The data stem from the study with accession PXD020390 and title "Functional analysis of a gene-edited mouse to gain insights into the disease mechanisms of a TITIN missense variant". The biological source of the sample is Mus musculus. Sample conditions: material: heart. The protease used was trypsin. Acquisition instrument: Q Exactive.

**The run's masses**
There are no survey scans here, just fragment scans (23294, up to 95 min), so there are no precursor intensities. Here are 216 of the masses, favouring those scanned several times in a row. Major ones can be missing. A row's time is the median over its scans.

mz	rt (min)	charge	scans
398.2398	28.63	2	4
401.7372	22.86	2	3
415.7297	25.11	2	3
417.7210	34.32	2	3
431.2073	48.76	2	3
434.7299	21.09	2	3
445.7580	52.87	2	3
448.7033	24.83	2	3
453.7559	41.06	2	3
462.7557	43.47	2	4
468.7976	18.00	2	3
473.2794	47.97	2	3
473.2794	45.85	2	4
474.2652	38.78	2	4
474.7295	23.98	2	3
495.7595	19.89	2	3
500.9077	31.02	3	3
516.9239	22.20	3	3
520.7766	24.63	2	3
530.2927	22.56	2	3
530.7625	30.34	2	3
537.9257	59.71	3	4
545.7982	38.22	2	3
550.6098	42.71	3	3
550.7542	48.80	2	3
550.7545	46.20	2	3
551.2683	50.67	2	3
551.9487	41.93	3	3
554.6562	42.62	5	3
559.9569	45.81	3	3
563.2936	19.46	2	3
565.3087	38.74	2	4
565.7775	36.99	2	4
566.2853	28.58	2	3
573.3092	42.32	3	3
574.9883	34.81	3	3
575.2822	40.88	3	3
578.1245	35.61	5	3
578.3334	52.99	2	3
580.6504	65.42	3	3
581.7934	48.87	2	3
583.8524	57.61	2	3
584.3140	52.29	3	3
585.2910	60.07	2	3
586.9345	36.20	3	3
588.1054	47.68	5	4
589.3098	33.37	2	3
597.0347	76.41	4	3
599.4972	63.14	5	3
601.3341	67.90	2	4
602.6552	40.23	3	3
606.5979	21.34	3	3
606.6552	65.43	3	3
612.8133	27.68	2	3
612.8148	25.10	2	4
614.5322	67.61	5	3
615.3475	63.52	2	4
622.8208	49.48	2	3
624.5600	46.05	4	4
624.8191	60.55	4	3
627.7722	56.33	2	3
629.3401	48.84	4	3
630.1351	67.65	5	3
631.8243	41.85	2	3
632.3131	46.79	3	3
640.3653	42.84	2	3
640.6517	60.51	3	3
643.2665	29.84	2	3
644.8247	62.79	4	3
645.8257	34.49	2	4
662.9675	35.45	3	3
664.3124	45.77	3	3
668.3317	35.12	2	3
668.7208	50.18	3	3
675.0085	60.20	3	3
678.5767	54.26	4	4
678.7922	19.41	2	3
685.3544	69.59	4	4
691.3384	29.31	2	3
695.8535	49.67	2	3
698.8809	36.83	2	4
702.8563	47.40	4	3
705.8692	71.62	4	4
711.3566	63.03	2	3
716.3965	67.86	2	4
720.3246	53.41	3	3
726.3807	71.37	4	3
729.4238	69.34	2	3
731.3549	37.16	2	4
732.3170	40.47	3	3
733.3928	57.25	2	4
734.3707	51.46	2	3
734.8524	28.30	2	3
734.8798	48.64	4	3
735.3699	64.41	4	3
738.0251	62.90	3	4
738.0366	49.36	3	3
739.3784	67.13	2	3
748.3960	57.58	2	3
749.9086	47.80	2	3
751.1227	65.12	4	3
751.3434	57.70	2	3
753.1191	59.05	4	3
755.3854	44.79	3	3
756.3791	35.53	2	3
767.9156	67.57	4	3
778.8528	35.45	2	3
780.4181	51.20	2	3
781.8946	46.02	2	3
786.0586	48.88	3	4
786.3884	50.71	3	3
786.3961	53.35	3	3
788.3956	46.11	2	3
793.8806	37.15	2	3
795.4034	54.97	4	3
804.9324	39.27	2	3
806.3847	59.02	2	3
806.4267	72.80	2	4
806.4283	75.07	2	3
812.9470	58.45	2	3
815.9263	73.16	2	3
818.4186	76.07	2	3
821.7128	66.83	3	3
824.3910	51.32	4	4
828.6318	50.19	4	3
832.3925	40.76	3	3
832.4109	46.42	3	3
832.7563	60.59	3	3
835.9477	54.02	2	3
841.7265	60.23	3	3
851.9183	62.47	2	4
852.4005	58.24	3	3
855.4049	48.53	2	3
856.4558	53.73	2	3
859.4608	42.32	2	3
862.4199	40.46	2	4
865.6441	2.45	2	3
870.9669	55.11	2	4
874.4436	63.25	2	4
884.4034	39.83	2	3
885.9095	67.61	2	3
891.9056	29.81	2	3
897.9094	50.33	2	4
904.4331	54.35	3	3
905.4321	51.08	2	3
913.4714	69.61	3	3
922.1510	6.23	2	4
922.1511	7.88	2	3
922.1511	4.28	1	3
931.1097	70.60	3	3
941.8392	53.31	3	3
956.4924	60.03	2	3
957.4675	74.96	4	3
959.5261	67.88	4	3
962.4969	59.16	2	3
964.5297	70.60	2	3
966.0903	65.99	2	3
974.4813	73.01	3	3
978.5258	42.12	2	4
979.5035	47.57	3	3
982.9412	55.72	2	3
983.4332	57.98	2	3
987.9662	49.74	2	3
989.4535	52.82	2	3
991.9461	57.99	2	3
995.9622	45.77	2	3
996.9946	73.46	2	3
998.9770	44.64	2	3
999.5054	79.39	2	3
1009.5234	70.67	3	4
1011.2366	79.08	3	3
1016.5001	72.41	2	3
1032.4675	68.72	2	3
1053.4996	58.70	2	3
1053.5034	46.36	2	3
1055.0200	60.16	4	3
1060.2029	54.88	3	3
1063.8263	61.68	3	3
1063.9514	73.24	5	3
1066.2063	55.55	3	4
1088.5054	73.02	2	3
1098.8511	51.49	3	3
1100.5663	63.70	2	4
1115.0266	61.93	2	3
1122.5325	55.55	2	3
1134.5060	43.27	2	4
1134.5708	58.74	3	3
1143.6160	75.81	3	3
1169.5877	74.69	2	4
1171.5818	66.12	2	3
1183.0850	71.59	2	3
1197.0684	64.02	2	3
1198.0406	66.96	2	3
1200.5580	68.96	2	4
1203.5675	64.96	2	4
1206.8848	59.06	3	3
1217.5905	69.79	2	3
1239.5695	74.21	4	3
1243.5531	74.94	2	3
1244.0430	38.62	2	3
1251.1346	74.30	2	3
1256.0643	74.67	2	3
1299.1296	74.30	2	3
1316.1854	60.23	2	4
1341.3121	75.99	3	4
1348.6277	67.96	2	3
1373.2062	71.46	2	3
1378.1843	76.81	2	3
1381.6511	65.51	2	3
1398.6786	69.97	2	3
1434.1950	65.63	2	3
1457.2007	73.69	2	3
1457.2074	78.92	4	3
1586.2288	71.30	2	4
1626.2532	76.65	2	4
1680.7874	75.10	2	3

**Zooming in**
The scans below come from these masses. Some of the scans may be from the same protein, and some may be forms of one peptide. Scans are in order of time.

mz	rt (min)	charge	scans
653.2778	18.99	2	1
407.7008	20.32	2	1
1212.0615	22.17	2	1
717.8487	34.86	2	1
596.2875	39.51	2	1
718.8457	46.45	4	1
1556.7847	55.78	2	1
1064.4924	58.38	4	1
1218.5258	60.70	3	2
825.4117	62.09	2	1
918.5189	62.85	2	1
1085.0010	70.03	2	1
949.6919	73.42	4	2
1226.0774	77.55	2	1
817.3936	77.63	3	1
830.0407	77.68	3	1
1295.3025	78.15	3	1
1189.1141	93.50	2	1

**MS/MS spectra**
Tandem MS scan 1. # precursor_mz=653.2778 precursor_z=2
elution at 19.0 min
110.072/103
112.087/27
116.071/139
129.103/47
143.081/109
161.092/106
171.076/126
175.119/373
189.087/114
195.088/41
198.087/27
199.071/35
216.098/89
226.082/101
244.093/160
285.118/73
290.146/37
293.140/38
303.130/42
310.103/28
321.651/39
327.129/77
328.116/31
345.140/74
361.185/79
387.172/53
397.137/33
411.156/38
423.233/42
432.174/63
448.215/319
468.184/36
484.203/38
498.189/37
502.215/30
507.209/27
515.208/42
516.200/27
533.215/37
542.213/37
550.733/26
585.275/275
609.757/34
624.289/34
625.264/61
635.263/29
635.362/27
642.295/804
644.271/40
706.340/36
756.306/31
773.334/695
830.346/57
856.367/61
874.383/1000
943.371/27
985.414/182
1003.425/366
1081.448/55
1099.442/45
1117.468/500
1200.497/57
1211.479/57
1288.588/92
Annotated peaks: -
First choice: unidentified

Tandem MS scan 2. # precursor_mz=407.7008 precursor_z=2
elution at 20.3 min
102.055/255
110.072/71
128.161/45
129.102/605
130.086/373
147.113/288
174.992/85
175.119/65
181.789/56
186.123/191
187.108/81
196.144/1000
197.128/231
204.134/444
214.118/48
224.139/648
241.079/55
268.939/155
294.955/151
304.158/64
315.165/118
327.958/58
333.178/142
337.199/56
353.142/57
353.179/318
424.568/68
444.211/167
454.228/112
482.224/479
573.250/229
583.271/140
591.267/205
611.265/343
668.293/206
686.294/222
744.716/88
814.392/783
Annotated peaks: 147.113 (y1 +K), 204.134 (y2 +G), 333.178 (y3 +E), 353.179 (b3 +(pyro)-QLQ), 482.224 (b4 +E), 611.265 (b5 +E), 668.293 (b6 +G), 129.102 (y1-H2O), 130.086 (y1-NH3), 186.123 (y2-H2O), 187.108 (y2-NH3), 315.165 (y3-H2O), 444.211 (y4-H2O), 573.250 (y5-NH3), 197.128 (a2), 454.228 (a4), 583.271 (a5), 814.392 (parent), 102.055 (immonium E)
First choice: (pyro)-QLQEEGK (confidence 98%)

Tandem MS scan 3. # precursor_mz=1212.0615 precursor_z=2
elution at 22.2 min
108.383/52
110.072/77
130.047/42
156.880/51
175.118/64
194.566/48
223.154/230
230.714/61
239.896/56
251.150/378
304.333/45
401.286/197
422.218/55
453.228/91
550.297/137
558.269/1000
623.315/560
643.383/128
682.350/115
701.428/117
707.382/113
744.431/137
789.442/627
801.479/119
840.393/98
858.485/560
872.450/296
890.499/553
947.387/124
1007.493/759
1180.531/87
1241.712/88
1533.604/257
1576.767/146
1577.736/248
Annotated peaks: -
First choice: unidentified

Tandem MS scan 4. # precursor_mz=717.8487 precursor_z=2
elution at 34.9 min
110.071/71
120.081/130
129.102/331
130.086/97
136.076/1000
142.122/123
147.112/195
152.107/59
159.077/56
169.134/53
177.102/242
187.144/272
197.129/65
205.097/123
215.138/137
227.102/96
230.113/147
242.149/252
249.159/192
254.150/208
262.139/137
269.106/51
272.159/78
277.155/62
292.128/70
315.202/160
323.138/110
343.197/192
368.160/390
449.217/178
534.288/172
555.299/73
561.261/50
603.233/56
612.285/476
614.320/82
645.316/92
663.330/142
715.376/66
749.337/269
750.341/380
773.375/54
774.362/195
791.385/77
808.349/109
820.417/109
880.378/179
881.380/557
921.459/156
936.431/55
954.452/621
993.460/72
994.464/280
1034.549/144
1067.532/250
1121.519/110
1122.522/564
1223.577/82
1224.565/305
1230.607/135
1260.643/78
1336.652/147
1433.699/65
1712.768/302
Annotated peaks: 147.112 (y1 +K), 262.139 (y2 +N(deam)), 534.288 (y5 +GSK), 663.330 (y6 +E), 791.385 (y7 +Q), 954.452 (y8 +Y), 1067.532 (y9 +I), 1230.607 (y10 +Y), 205.097 (b2 +GF), 368.160 (b3 +Y), 129.102 (y1-H2O), 130.086 (y1-NH3), 645.316 (y6-H2O), 773.375 (y7-H2O), 774.362 (y7-NH3), 177.102 (a2), 120.081 (immonium F), 136.076 (immonium Y)
First choice: GFYIYQEGSKN(deam)K (confidence 99%)

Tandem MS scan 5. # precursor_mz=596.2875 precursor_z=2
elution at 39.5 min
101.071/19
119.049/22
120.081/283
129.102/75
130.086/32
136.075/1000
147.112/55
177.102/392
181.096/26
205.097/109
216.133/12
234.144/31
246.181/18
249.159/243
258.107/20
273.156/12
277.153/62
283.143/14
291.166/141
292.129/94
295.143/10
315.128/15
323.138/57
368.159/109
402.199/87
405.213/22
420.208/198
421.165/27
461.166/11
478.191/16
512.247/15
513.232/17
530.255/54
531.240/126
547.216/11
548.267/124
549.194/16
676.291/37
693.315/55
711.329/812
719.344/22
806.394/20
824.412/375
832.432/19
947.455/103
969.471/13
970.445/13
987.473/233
Relative to scan 4, this peptide measures about 243.12 Da lighter. Shared peaks include scan 4's b2, b3 and y1. Shifted by that mass: that scan's y5 to 291.166 (y3 here), y6 to 420.208 (y4 here), y7 to 548.267 (y5 here), y8 to 711.329 (y6 here), y9 to 824.412 (y7 here).
Annotated peaks: 147.112 (y1 +K), 234.144 (y2 +S), 291.166 (y3 +G), 420.208 (y4 +E), 548.267 (y5 +Q), 711.329 (y6 +Y), 824.412 (y7 +I), 987.473 (y8 +Y), 205.097 (b2 +GF), 368.159 (b3 +Y), 129.102 (y1-H2O), 130.086 (y1-NH3), 216.133 (y2-H2O), 273.156 (y3-H2O), 402.199 (y4-H2O), 530.255 (y5-H2O), 531.240 (y5-NH3), 693.315 (y6-H2O), 806.394 (y7-H2O), 969.471 (y8-H2O), 970.445 (y8-NH3), 177.102 (a2), 249.159 (internal YI-CO), 258.107 (internal QE), 277.153 (internal YI), 292.129 (internal YQ), 315.128 (internal QEG), 405.213 (internal IYQ), 478.191 (internal YQEG), 101.071 (immonium Q), 120.081 (immonium F), 136.075 (immonium Y)
First choice: GFYIYQEGSK (confidence 99%)

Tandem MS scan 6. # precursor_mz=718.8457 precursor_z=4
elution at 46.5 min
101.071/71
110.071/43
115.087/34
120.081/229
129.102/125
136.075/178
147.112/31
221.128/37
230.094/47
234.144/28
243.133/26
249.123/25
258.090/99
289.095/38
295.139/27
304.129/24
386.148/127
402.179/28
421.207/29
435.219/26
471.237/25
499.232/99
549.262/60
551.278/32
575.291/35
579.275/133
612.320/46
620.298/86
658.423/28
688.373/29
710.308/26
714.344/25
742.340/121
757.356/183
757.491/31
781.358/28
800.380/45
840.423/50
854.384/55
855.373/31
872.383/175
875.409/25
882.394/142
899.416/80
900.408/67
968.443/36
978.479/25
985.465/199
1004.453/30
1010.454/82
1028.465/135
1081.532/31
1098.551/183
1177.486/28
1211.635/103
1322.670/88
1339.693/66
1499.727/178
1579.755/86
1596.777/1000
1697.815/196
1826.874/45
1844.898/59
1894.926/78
Annotated peaks: 147.112 (y1 +K), 234.144 (y2 +S), 435.219 (y4 +NS), 549.262 (y5 +N), 620.298 (y6 +A), 757.356 (y7 +H), 872.383 (y8 +D), 985.465 (y9 +L), 1098.551 (y10 +L), 1211.635 (y11 +L), 1339.693 (y12 +Q), 1499.727 (y13 +C(cam)), 1596.777 (y14 +P), 1697.815 (y15 +T), 1844.898 (y16 +F), 421.207 (b3 +KYE), 579.275 (b5 +SA), 742.340 (b6 +Y), 900.408 (b8 +GT), 1028.465 (b9 +Q), 129.102 (y1-H2O), 968.443 (y9-NH3), 1081.532 (y10-NH3), 1322.670 (y12-NH3), 1579.755 (y14-NH3), 1826.874 (y16-H2O), 882.394 (b8-H2O), 1010.454 (b9-H2O), 551.278 (a5), 714.344 (parent-H2O 4+), 221.128 (internal FT-CO), 230.094 (internal PC(cam)-CO), 249.123 (internal FT), 258.090 (internal PC(cam)), 289.095 (internal C(cam)Q), 386.148 (internal PC(cam)Q), 402.179 (internal C(cam)QL), 499.232 (internal PC(cam)QL), 612.320 (internal PC(cam)QLL), 101.071 (immonium Q), 110.071 (immonium H), 120.081 (immonium F), 136.075 (immonium Y)
First choice: KYESAYGTQFTPC(cam)QLLLDHANNSSK (confidence 99%)

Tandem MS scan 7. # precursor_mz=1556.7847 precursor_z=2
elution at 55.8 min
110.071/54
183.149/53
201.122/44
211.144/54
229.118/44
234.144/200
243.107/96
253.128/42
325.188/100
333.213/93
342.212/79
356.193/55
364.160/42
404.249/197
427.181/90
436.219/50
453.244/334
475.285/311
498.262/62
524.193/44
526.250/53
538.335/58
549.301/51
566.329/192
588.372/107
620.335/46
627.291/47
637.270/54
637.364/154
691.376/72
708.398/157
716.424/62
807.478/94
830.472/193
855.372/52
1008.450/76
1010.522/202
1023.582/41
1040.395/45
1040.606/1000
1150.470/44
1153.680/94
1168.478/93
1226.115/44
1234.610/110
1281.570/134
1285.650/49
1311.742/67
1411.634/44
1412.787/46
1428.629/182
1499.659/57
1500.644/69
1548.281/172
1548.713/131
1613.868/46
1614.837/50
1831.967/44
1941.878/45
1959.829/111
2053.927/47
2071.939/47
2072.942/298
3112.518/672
Annotated peaks: 234.144 (y2 +SK), 333.213 (y3 +V), 404.249 (y4 +A), 475.285 (y5 +A), 588.372 (y6 +I), 716.424 (y7 +Q), 830.472 (y8 +N), 1040.606 (y10 +PI), 1153.680 (y11 +L), 1311.742 (y13 +SA), 1412.787 (y14 +T), 1613.868 (y16 +SN), 1831.967 (y18 +FA), 1234.610 (y23 2+), 229.118 (b2 +EV), 1008.450 (b9), 1168.478 (b10 +C(cam)), 1281.570 (b11 +I), 1428.629 (b12 +F), 1499.659 (b13 +A), 1959.829 (b18), 2072.942 (b19 +L), 1023.582 (y10-NH3), 1226.115 (y23-NH3 2+), 427.181 (b4-H2O), 526.250 (b5-H2O), 627.291 (b6-H2O), 1150.470 (b10-H2O), 1941.878 (b18-H2O), 201.122 (a2), 1548.281 (parent-NH3 2+), 3112.518 (parent), 183.149 (internal LP-CO), 211.144 (internal LP), 243.107 (internal NQ), 364.160 (internal PEH), 453.244 (internal PINQ), 566.329 (internal PINQI), 637.270 (internal PEHC(cam)I), 637.364 (internal PINQIA), 110.071 (immonium H)
First choice: EVESVTPEHC(cam)IFASNTSALPINQIAAVSK (confidence 99%)

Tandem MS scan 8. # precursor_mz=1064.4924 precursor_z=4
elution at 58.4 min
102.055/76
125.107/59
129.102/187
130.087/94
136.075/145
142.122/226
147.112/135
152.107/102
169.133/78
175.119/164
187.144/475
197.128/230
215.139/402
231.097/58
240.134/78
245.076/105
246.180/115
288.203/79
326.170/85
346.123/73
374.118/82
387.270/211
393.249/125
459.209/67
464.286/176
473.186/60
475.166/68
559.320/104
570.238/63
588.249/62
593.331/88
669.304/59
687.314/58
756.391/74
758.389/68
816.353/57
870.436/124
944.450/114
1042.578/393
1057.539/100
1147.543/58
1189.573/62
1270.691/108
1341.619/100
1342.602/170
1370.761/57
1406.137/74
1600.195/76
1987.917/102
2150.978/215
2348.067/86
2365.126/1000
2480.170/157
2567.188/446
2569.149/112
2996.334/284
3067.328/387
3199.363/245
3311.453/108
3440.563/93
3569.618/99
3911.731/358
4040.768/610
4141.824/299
Annotated peaks: -
First choice: no confident match

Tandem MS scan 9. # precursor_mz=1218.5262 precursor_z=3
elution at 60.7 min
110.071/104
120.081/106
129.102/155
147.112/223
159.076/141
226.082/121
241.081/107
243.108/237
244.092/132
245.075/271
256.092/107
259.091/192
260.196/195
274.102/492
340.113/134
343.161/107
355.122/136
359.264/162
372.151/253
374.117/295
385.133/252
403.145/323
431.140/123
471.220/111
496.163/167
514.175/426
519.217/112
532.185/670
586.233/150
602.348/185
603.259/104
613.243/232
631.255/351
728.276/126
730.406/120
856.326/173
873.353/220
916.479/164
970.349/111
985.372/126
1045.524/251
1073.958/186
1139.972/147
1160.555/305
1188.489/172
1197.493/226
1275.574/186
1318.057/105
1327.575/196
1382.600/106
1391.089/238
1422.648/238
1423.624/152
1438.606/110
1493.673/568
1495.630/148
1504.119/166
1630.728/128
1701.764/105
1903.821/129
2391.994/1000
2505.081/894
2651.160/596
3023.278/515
Annotated peaks: 147.112 (y1 +K), 260.196 (y2 +L), 359.264 (y3 +V), 602.348 (y5 +NE), 730.406 (y6 +Q), 916.479 (y7 +W), 1045.524 (y8 +E), 1160.555 (y9 +D), 1275.574 (y10 +D), 1422.648 (y11 +F), 1493.673 (y12 +A), 1630.728 (y13 +H), 1701.764 (y14 +A), 1903.821 (y16 +SD), 1073.958 (y18 2+ +NE), 2391.994 (y20 +NM), 2505.081 (y21 +I), 1391.089 (y23 2+ +EF), 3023.278 (y25 +NQ), 159.076 (b2 +TG), 274.102 (b3 +D), 403.145 (b4 +E), 532.185 (b5 +E), 631.255 (b6 +V), 873.353 (b8 +NQ), 129.102 (y1-H2O), 1318.057 (y22-NH3 2+), 1382.600 (y23-NH3 2+), 256.092 (b3-H2O), 385.133 (b4-H2O), 514.175 (b5-H2O), 613.243 (b6-H2O), 728.276 (b7-NH3), 856.326 (b8-NH3), 985.372 (b9-NH3), 603.259 (a6), 226.082 (internal NE-H2O), 241.081 (internal EE-H2O), 243.108 (internal NQ), 244.092 (internal NE), 245.075 (internal DE), 259.091 (internal EE), 343.161 (internal EVN), 372.151 (internal NQE), 374.117 (internal DEE), 431.140 (internal GDEE), 471.220 (internal EVNQ), 519.217 (internal NQEF), 110.071 (immonium H), 120.081 (immonium F)
First choice: TGDEEVNQEFINMNESDAHAFDDEWQNEVLK (confidence 99%)

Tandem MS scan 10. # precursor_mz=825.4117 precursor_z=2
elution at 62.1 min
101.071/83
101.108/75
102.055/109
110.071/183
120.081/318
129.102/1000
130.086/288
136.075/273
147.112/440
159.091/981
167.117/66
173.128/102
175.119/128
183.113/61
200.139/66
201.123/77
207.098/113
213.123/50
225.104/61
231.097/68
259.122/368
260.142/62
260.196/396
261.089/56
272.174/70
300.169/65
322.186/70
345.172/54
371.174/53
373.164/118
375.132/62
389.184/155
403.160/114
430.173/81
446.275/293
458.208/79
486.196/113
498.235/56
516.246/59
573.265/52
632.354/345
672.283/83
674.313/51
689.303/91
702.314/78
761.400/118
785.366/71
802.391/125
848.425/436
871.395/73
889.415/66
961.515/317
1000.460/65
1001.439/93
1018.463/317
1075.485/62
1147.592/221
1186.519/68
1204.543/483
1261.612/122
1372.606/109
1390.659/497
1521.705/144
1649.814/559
Annotated peaks: 147.112 (y1 +K), 260.196 (y2 +L), 446.275 (y3 +W), 632.354 (y4 +W), 761.400 (y5 +E), 848.425 (y6 +S), 961.515 (y7 +L), 1147.592 (y8 +W), 1390.659 (y10 +EN), 1521.705 (y11 +M), 260.142 (b2 +KM), 389.184 (b3 +E), 689.303 (b5 +NW), 802.391 (b6 +L), 889.415 (b7 +S), 1018.463 (b8 +E), 1204.543 (b9 +W), 129.102 (y1-H2O), 130.086 (y1-NH3), 371.174 (b3-H2O), 486.196 (b4-NH3), 672.283 (b5-NH3), 785.366 (b6-NH3), 1000.460 (b8-H2O), 1001.439 (b8-NH3), 1186.519 (b9-H2O), 1372.606 (b10-H2O), 101.108 (a1), 1649.814 (parent), 173.128 (internal LS-CO), 183.113 (internal LS-H2O), 201.123 (internal LS), 261.089 (internal ME), 272.174 (internal WL-CO), 300.169 (internal WL), 345.172 (internal WW-CO), 373.164 (internal WW), 375.132 (internal MEN), 403.160 (internal SEW), 430.173 (internal ENW), 516.246 (internal WLSE), 102.055 (immonium E), 159.091 (immonium W)
First choice: KMENWLSEWWLK (confidence 99%)

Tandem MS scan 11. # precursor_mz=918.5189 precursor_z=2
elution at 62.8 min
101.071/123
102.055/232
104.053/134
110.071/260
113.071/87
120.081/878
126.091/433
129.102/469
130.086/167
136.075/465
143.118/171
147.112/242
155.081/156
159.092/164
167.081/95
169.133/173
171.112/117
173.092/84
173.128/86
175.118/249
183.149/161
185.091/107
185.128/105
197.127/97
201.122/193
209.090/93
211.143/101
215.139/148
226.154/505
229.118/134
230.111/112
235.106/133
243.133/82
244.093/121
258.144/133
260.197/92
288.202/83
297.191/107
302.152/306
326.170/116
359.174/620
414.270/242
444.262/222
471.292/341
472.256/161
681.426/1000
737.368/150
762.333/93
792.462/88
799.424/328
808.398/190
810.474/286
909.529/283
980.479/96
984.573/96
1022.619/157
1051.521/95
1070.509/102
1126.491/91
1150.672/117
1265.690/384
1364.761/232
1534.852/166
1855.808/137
Annotated peaks: 147.112 (y1 +K), 260.197 (y2 +I), 414.270 (y4 +PG), 471.292 (y5 +G), 681.426 (y7 +PL), 810.474 (y8 +E), 909.529 (y9 +V), 1022.619 (y10 +L), 1150.672 (y11 +Q), 1265.690 (y12 +D), 1364.761 (y13 +V), 1534.852 (y15 +GL), 302.152 (b2 +K(ac)M), 359.174 (b3 +G), 472.256 (b4 +L), 129.102 (y1-H2O), 130.086 (y1-NH3), 792.462 (y8-H2O), 143.118 (a1), 444.262 (a4), 326.170 (internal VEP), 101.071 (immonium Q), 102.055 (immonium E), 104.053 (immonium M), 126.091 (immonium K(ac)-NH3)
First choice: K(ac)MGLVDQLVEPLGPGIK (confidence 90%)

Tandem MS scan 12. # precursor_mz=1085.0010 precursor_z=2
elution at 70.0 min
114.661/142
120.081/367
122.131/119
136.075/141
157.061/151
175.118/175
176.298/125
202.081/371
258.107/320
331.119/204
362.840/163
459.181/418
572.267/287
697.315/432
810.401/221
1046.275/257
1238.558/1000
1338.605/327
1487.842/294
Annotated peaks: 697.315 (y6), 810.401 (y7 +I), 202.081 (b2 +NS), 331.119 (b3 +E), 459.181 (b4 +Q), 572.267 (b5 +I), 136.075 (immonium Y)
First choice: NSEQIMEVGEELINDYASK (confidence 90%)

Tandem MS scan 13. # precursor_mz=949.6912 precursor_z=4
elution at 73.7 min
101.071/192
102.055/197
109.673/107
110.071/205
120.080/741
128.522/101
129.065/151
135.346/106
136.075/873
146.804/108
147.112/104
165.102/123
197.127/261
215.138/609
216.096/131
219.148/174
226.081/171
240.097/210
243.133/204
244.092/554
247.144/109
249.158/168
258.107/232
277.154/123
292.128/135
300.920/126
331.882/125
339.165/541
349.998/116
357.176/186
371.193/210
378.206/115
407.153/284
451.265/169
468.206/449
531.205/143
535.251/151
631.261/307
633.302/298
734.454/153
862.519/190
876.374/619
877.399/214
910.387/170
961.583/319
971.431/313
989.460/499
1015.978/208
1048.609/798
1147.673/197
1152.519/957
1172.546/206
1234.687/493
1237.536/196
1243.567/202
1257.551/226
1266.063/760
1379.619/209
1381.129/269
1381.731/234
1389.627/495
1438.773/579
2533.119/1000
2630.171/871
Annotated peaks: 147.112 (y1 +K), 633.302 (y5), 876.374 (y7 +NE), 989.460 (y8 +I), 1152.519 (y9 +Y), 1015.978 (y16 2+), 1237.536 (y20 2+), 2630.171 (y22 +VG), 877.399 (y22 3+), 243.133 (b2 +EL), 357.176 (b3 +N), 1266.063 (b21 2+), 339.165 (b3-H2O), 468.206 (b4-H2O), 631.261 (b5-H2O), 1257.551 (b21-NH3 2+), 102.055 (a1), 215.138 (a2), 216.096 (internal NE-CO), 219.148 (internal FV-CO), 226.081 (internal NE-H2O), 240.097 (internal EQ-H2O), 244.092 (internal NE), 247.144 (internal FV), 249.158 (internal YL-CO), 258.107 (internal EQ), 277.154 (internal YL), 371.193 (internal LEQ), 407.153 (internal NEY), 101.071 (immonium Q), 110.071 (immonium H), 120.080 (immonium F), 136.075 (immonium Y)
First choice: ELNEYLEQFVGDQEAWHELAELYINEHDYAK (confidence 90%)
Likely also present: GLYQGFSVSVQGIIIYR (2+, m/z 950.52): 451.265 (y3), 734.454 (y6), 961.583 (y8), 1048.609 (y9), 1147.673 (y10)

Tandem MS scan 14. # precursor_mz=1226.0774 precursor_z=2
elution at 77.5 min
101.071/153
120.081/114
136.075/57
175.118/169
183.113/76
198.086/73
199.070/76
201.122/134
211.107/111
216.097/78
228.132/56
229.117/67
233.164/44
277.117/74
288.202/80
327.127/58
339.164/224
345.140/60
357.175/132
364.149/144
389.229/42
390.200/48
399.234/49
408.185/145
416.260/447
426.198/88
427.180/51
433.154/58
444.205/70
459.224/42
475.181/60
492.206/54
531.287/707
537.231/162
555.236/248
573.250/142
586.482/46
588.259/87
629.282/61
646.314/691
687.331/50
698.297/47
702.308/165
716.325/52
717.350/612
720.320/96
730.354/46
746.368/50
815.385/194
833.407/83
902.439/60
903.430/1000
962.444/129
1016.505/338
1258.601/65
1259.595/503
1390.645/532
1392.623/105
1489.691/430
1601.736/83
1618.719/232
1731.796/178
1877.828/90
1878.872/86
Annotated peaks: 175.118 (y1 +R), 288.202 (y2 +I), 416.260 (y3 +Q), 531.287 (y4 +D), 646.314 (y5 +N(deam)), 717.350 (y6 +A), 903.430 (y7 +W), 1016.505 (y8 +I), 1259.595 (y10 +NE), 1390.645 (y11 +M), 1489.691 (y12 +V), 229.117 (b2 +EV), 357.175 (b3 +Q), 444.205 (b4 +S), 573.250 (b5 +E), 720.320 (b6 +F), 833.407 (b7 +I), 962.444 (b8 +E), 399.234 (y3-NH3), 629.282 (y5-NH3), 1601.736 (y13-NH3), 211.107 (b2-H2O), 339.164 (b3-H2O), 426.198 (b4-H2O), 427.180 (b4-NH3), 555.236 (b5-H2O), 702.308 (b6-H2O), 815.385 (b7-H2O), 201.122 (a2), 198.086 (internal QS-H2O), 216.097 (internal QS), 228.132 (internal VQ), 277.117 (internal EF), 327.127 (internal QSE-H2O), 345.140 (internal QSE), 364.149 (internal SEF), 390.200 (internal EFI), 492.206 (internal QSEF), 101.071 (immonium Q), 120.081 (immonium F)
First choice: EVQSEFIEVMNEIWAN(deam)DQIR (confidence 99%)

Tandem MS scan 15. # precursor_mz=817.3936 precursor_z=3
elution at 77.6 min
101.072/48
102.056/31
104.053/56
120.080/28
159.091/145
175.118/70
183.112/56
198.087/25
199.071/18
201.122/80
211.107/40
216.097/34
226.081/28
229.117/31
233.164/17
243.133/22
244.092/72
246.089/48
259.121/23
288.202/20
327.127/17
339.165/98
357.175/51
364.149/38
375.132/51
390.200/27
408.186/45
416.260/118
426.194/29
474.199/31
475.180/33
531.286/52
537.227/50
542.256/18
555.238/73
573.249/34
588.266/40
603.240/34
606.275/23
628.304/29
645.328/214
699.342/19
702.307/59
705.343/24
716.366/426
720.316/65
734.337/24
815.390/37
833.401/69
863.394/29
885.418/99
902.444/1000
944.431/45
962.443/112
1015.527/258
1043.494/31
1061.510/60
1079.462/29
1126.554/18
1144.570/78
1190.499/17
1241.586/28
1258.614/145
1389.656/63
Against scan 14, this peptide measures about 0.98 Da lighter. Shared peaks include scan 14's b5, b6, b7, b8, y1, y2, y3 and y4. Moved by the same mass: that scan's y5 to 645.328, y6 to 716.366, y7 to 902.444, y8 to 1015.527, y10 to 1258.614.
Annotated peaks: 175.118 (y1 +R), 288.202 (y2 +I), 416.260 (y3 +Q), 531.286 (y4 +D), 645.328 (y5 +N), 716.366 (y6 +A), 902.444 (y7 +W), 1015.527 (y8 +I), 1144.570 (y9 +E), 1258.614 (y10 +N), 1389.656 (y11 +M), 229.117 (b2 +EV), 357.175 (b3 +Q), 573.249 (b5 +SE), 720.316 (b6 +F), 833.401 (b7 +I), 962.443 (b8 +E), 1061.510 (b9 +V), 628.304 (y5-NH3), 699.342 (y6-NH3), 885.418 (y7-NH3), 1126.554 (y9-H2O), 1241.586 (y10-NH3), 211.107 (b2-H2O), 339.165 (b3-H2O), 426.194 (b4-H2O), 555.238 (b5-H2O), 702.307 (b6-H2O), 815.390 (b7-H2O), 944.431 (b8-H2O), 1043.494 (b9-H2O), 102.056 (a1), 201.122 (a2), 198.087 (internal QS-H2O), 216.097 (internal QS), 226.081 (internal NE-H2O), 243.133 (internal IE), 244.092 (internal NE), 246.089 (internal MN), 364.149 (internal SEF), 375.132 (internal MNE), 390.200 (internal EFI), 474.199 (internal EVMN), 104.053 (immonium M), 120.080 (immonium F), 159.091 (immonium W)
First choice: EVQSEFIEVMNEIWANDQIR (confidence 99%)

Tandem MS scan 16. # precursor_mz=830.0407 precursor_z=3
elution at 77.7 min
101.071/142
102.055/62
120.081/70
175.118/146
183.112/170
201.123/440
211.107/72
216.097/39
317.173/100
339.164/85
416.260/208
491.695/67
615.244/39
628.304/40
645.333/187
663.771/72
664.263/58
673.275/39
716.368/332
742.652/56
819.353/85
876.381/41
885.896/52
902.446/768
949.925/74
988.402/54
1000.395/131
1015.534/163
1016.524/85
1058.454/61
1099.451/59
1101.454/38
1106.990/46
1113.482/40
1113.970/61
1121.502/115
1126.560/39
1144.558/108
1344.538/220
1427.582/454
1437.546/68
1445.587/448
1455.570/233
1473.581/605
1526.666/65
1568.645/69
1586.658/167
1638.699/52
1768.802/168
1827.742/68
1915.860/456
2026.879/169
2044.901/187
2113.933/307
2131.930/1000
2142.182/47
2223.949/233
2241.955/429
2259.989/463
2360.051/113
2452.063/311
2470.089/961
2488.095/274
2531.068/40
Compared with scan 15, the neutral mass is about 37.94 Da heavier. The peaks in common include scan 15's y1, y3, y5, y6, y7, y8 and y9. Shifted by that mass: scan 15's b8 to 1000.395, b9 to 1099.451.
Annotated peaks: 175.118 (y1 +R), 416.260 (y3 +QI), 645.333 (y5 +ND), 716.368 (y6 +A), 902.446 (y7 +W), 1015.534 (y8 +I), 1144.558 (y9 +E), 1768.802 (y14), 1915.860 (y15 +F), 2044.901 (y16 +E), 2131.930 (y17 +S), 2259.989 (y18 +Q), 1000.395 (b8), 1099.451 (b9 +V), 1344.538 (b11 +MN), 1473.581 (b12 +E), 1586.658 (b13 +I), 628.304 (y5-NH3), 1126.560 (y9-H2O), 1638.699 (y13-NH3), 819.353 (y13-H2O 2+), 876.381 (y14-NH3 2+), 949.925 (y15-NH3 2+), 2026.879 (y16-H2O), 2113.933 (y17-H2O), 2241.955 (y18-H2O), 1121.502 (y18-H2O 2+), 211.107 (b2-H2O), 339.164 (b3-H2O), 1455.570 (b12-H2O), 1568.645 (b13-H2O), 102.055 (a1), 201.123 (a2), 1445.587 (a12), 2488.095 (parent), 216.097 (internal QS), 101.071 (immonium Q), 120.081 (immonium F)
First choice: EVQSEFIEVMNEIWANDQIR, carrying a calcium ion in place of two protons (+37.947 Da) at an undetermined site (confidence 90%)

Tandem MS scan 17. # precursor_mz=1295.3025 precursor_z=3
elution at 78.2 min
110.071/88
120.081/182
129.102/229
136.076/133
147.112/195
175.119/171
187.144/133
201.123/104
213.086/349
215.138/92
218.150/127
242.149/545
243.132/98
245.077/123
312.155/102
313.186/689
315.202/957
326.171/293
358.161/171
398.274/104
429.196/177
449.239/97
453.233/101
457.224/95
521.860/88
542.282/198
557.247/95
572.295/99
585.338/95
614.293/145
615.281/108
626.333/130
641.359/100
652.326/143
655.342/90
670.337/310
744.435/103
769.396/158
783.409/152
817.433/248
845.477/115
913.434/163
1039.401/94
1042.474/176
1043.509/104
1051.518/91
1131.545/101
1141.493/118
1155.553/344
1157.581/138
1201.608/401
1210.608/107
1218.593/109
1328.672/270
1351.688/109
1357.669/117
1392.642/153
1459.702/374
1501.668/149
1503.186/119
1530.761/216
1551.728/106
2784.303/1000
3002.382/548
Annotated peaks: 147.112 (y1 +K), 218.150 (y2 +A), 315.202 (y3 +P), 817.433 (y8), 1328.672 (y12), 1459.702 (y13 +M), 1530.761 (y14 +A), 2784.303 (y25), 1392.642 (y25 2+), 3002.382 (y27 +SM), 242.149 (b2 +LQ), 313.186 (b3 +A), 670.337 (b6 +IED), 783.409 (b7 +L), 129.102 (y1-H2O), 201.123 (y2-NH3), 652.326 (b6-H2O), 213.086 (internal PD), 215.138 (internal IE-CO), 243.132 (internal IE), 245.077 (internal ED), 326.171 (internal PDI), 358.161 (internal IED), 429.196 (internal AIED), 457.224 (internal EDLV), 110.071 (immonium H), 120.081 (immonium F), 136.076 (immonium Y)
First choice: LQAIEDLVSMPDIFMDTSYAIAMHFNLSTSQVPAK (confidence 90%)

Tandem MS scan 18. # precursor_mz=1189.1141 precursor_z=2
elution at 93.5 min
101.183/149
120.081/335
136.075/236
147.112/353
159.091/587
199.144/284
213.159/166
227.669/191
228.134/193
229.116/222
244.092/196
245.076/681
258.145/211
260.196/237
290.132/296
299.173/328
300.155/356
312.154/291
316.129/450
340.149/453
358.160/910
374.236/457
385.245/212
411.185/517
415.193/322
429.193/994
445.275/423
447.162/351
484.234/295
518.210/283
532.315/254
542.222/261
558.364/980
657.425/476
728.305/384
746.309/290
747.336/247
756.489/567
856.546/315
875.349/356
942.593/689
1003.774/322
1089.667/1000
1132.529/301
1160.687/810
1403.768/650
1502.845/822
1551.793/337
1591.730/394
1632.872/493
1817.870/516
Annotated peaks: 147.112 (y1 +K), 260.196 (y2 +I), 374.236 (y3 +N), 445.275 (y4 +A), 558.364 (y5 +L), 657.425 (y6 +V), 756.489 (y7 +V), 942.593 (y9 +SV), 1089.667 (y10 +F), 1160.687 (y11 +A), 1403.768 (y13 +NE), 1502.845 (y14 +V), 245.076 (b2 +ED), 358.160 (b3 +I), 429.193 (b4 +A), 746.309 (b6 +MW), 875.349 (b7 +E), 340.149 (b3-H2O), 411.185 (b4-H2O), 542.222 (b5-H2O), 728.305 (b6-H2O), 199.144 (internal VV), 213.159 (internal VL), 228.134 (internal NI), 229.116 (internal DI), 244.092 (internal NE), 300.155 (internal DIA), 316.129 (internal WE), 385.245 (internal SVVV), 415.193 (internal WEV), 120.081 (immonium F), 159.091 (immonium W)
First choice: EDIAMWEVNEAFSVVVLANIK (confidence 99%)

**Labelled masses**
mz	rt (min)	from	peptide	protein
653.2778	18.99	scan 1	unassigned	-
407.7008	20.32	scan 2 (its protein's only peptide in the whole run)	(pyro)-QLQEEGK	Atp7a (or a close relative) (rests on one peptide)
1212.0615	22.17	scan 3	unassigned	-
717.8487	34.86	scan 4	GFYIYQEGSKN(deam)K	Hadha
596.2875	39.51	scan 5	GFYIYQEGSK	Hadha
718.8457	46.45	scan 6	KYESAYGTQFTPC(cam)QLLLDHANNSSK	Hadha
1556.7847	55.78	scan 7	EVESVTPEHC(cam)IFASNTSALPINQIAAVSK	Hadha
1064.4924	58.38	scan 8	unassigned	-
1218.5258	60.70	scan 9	TGDEEVNQEFINMNESDAHAFDDEWQNEVLK	Mlf1
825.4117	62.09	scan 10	KMENWLSEWWLK	Crat
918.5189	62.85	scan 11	K(ac)MGLVDQLVEPLGPGIK	Hadha
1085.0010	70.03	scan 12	NSEQIMEVGEELINDYASK	Emc2
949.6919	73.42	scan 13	ELNEYLEQFVGDQEAWHELAELYINEHDYAK	Emc2
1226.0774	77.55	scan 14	EVQSEFIEVMNEIWAN(deam)DQIR	Hadha
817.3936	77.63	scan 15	EVQSEFIEVMNEIWANDQIR	Hadha
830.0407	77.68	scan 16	EVQSEFIEVMNEIWANDQIR plus a calcium ion in place of two protons (+37.947 Da), site not determined	Hadha
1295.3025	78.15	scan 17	LQAIEDLVSMPDIFMDTSYAIAMHFNLSTSQVPAK	Crat
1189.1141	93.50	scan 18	EDIAMWEVNEAFSVVVLANIK	Acat1

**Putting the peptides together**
- Scans 4, 5, 6, 7, 11, 14, 15 and 16: 6 peptides of Trifunctional enzyme subunit alpha, mitochondrial (Hadha, Q8BMS1). These scans cover residues 67-86, 214-230, 461-489, 635-646 and 735-759 of its 763 residues.
- Scans 10 and 17: 2 peptides of Carnitine O-acetyltransferase (Crat, P47934). These scans cover residues 93-104 and 525-559 of its 626 residues.
- Scans 12 and 13: 2 peptides of ER membrane protein complex subunit 2 (Emc2, Q9CRD2). These scans cover residues 29-47 and 143-173 of its 297 residues.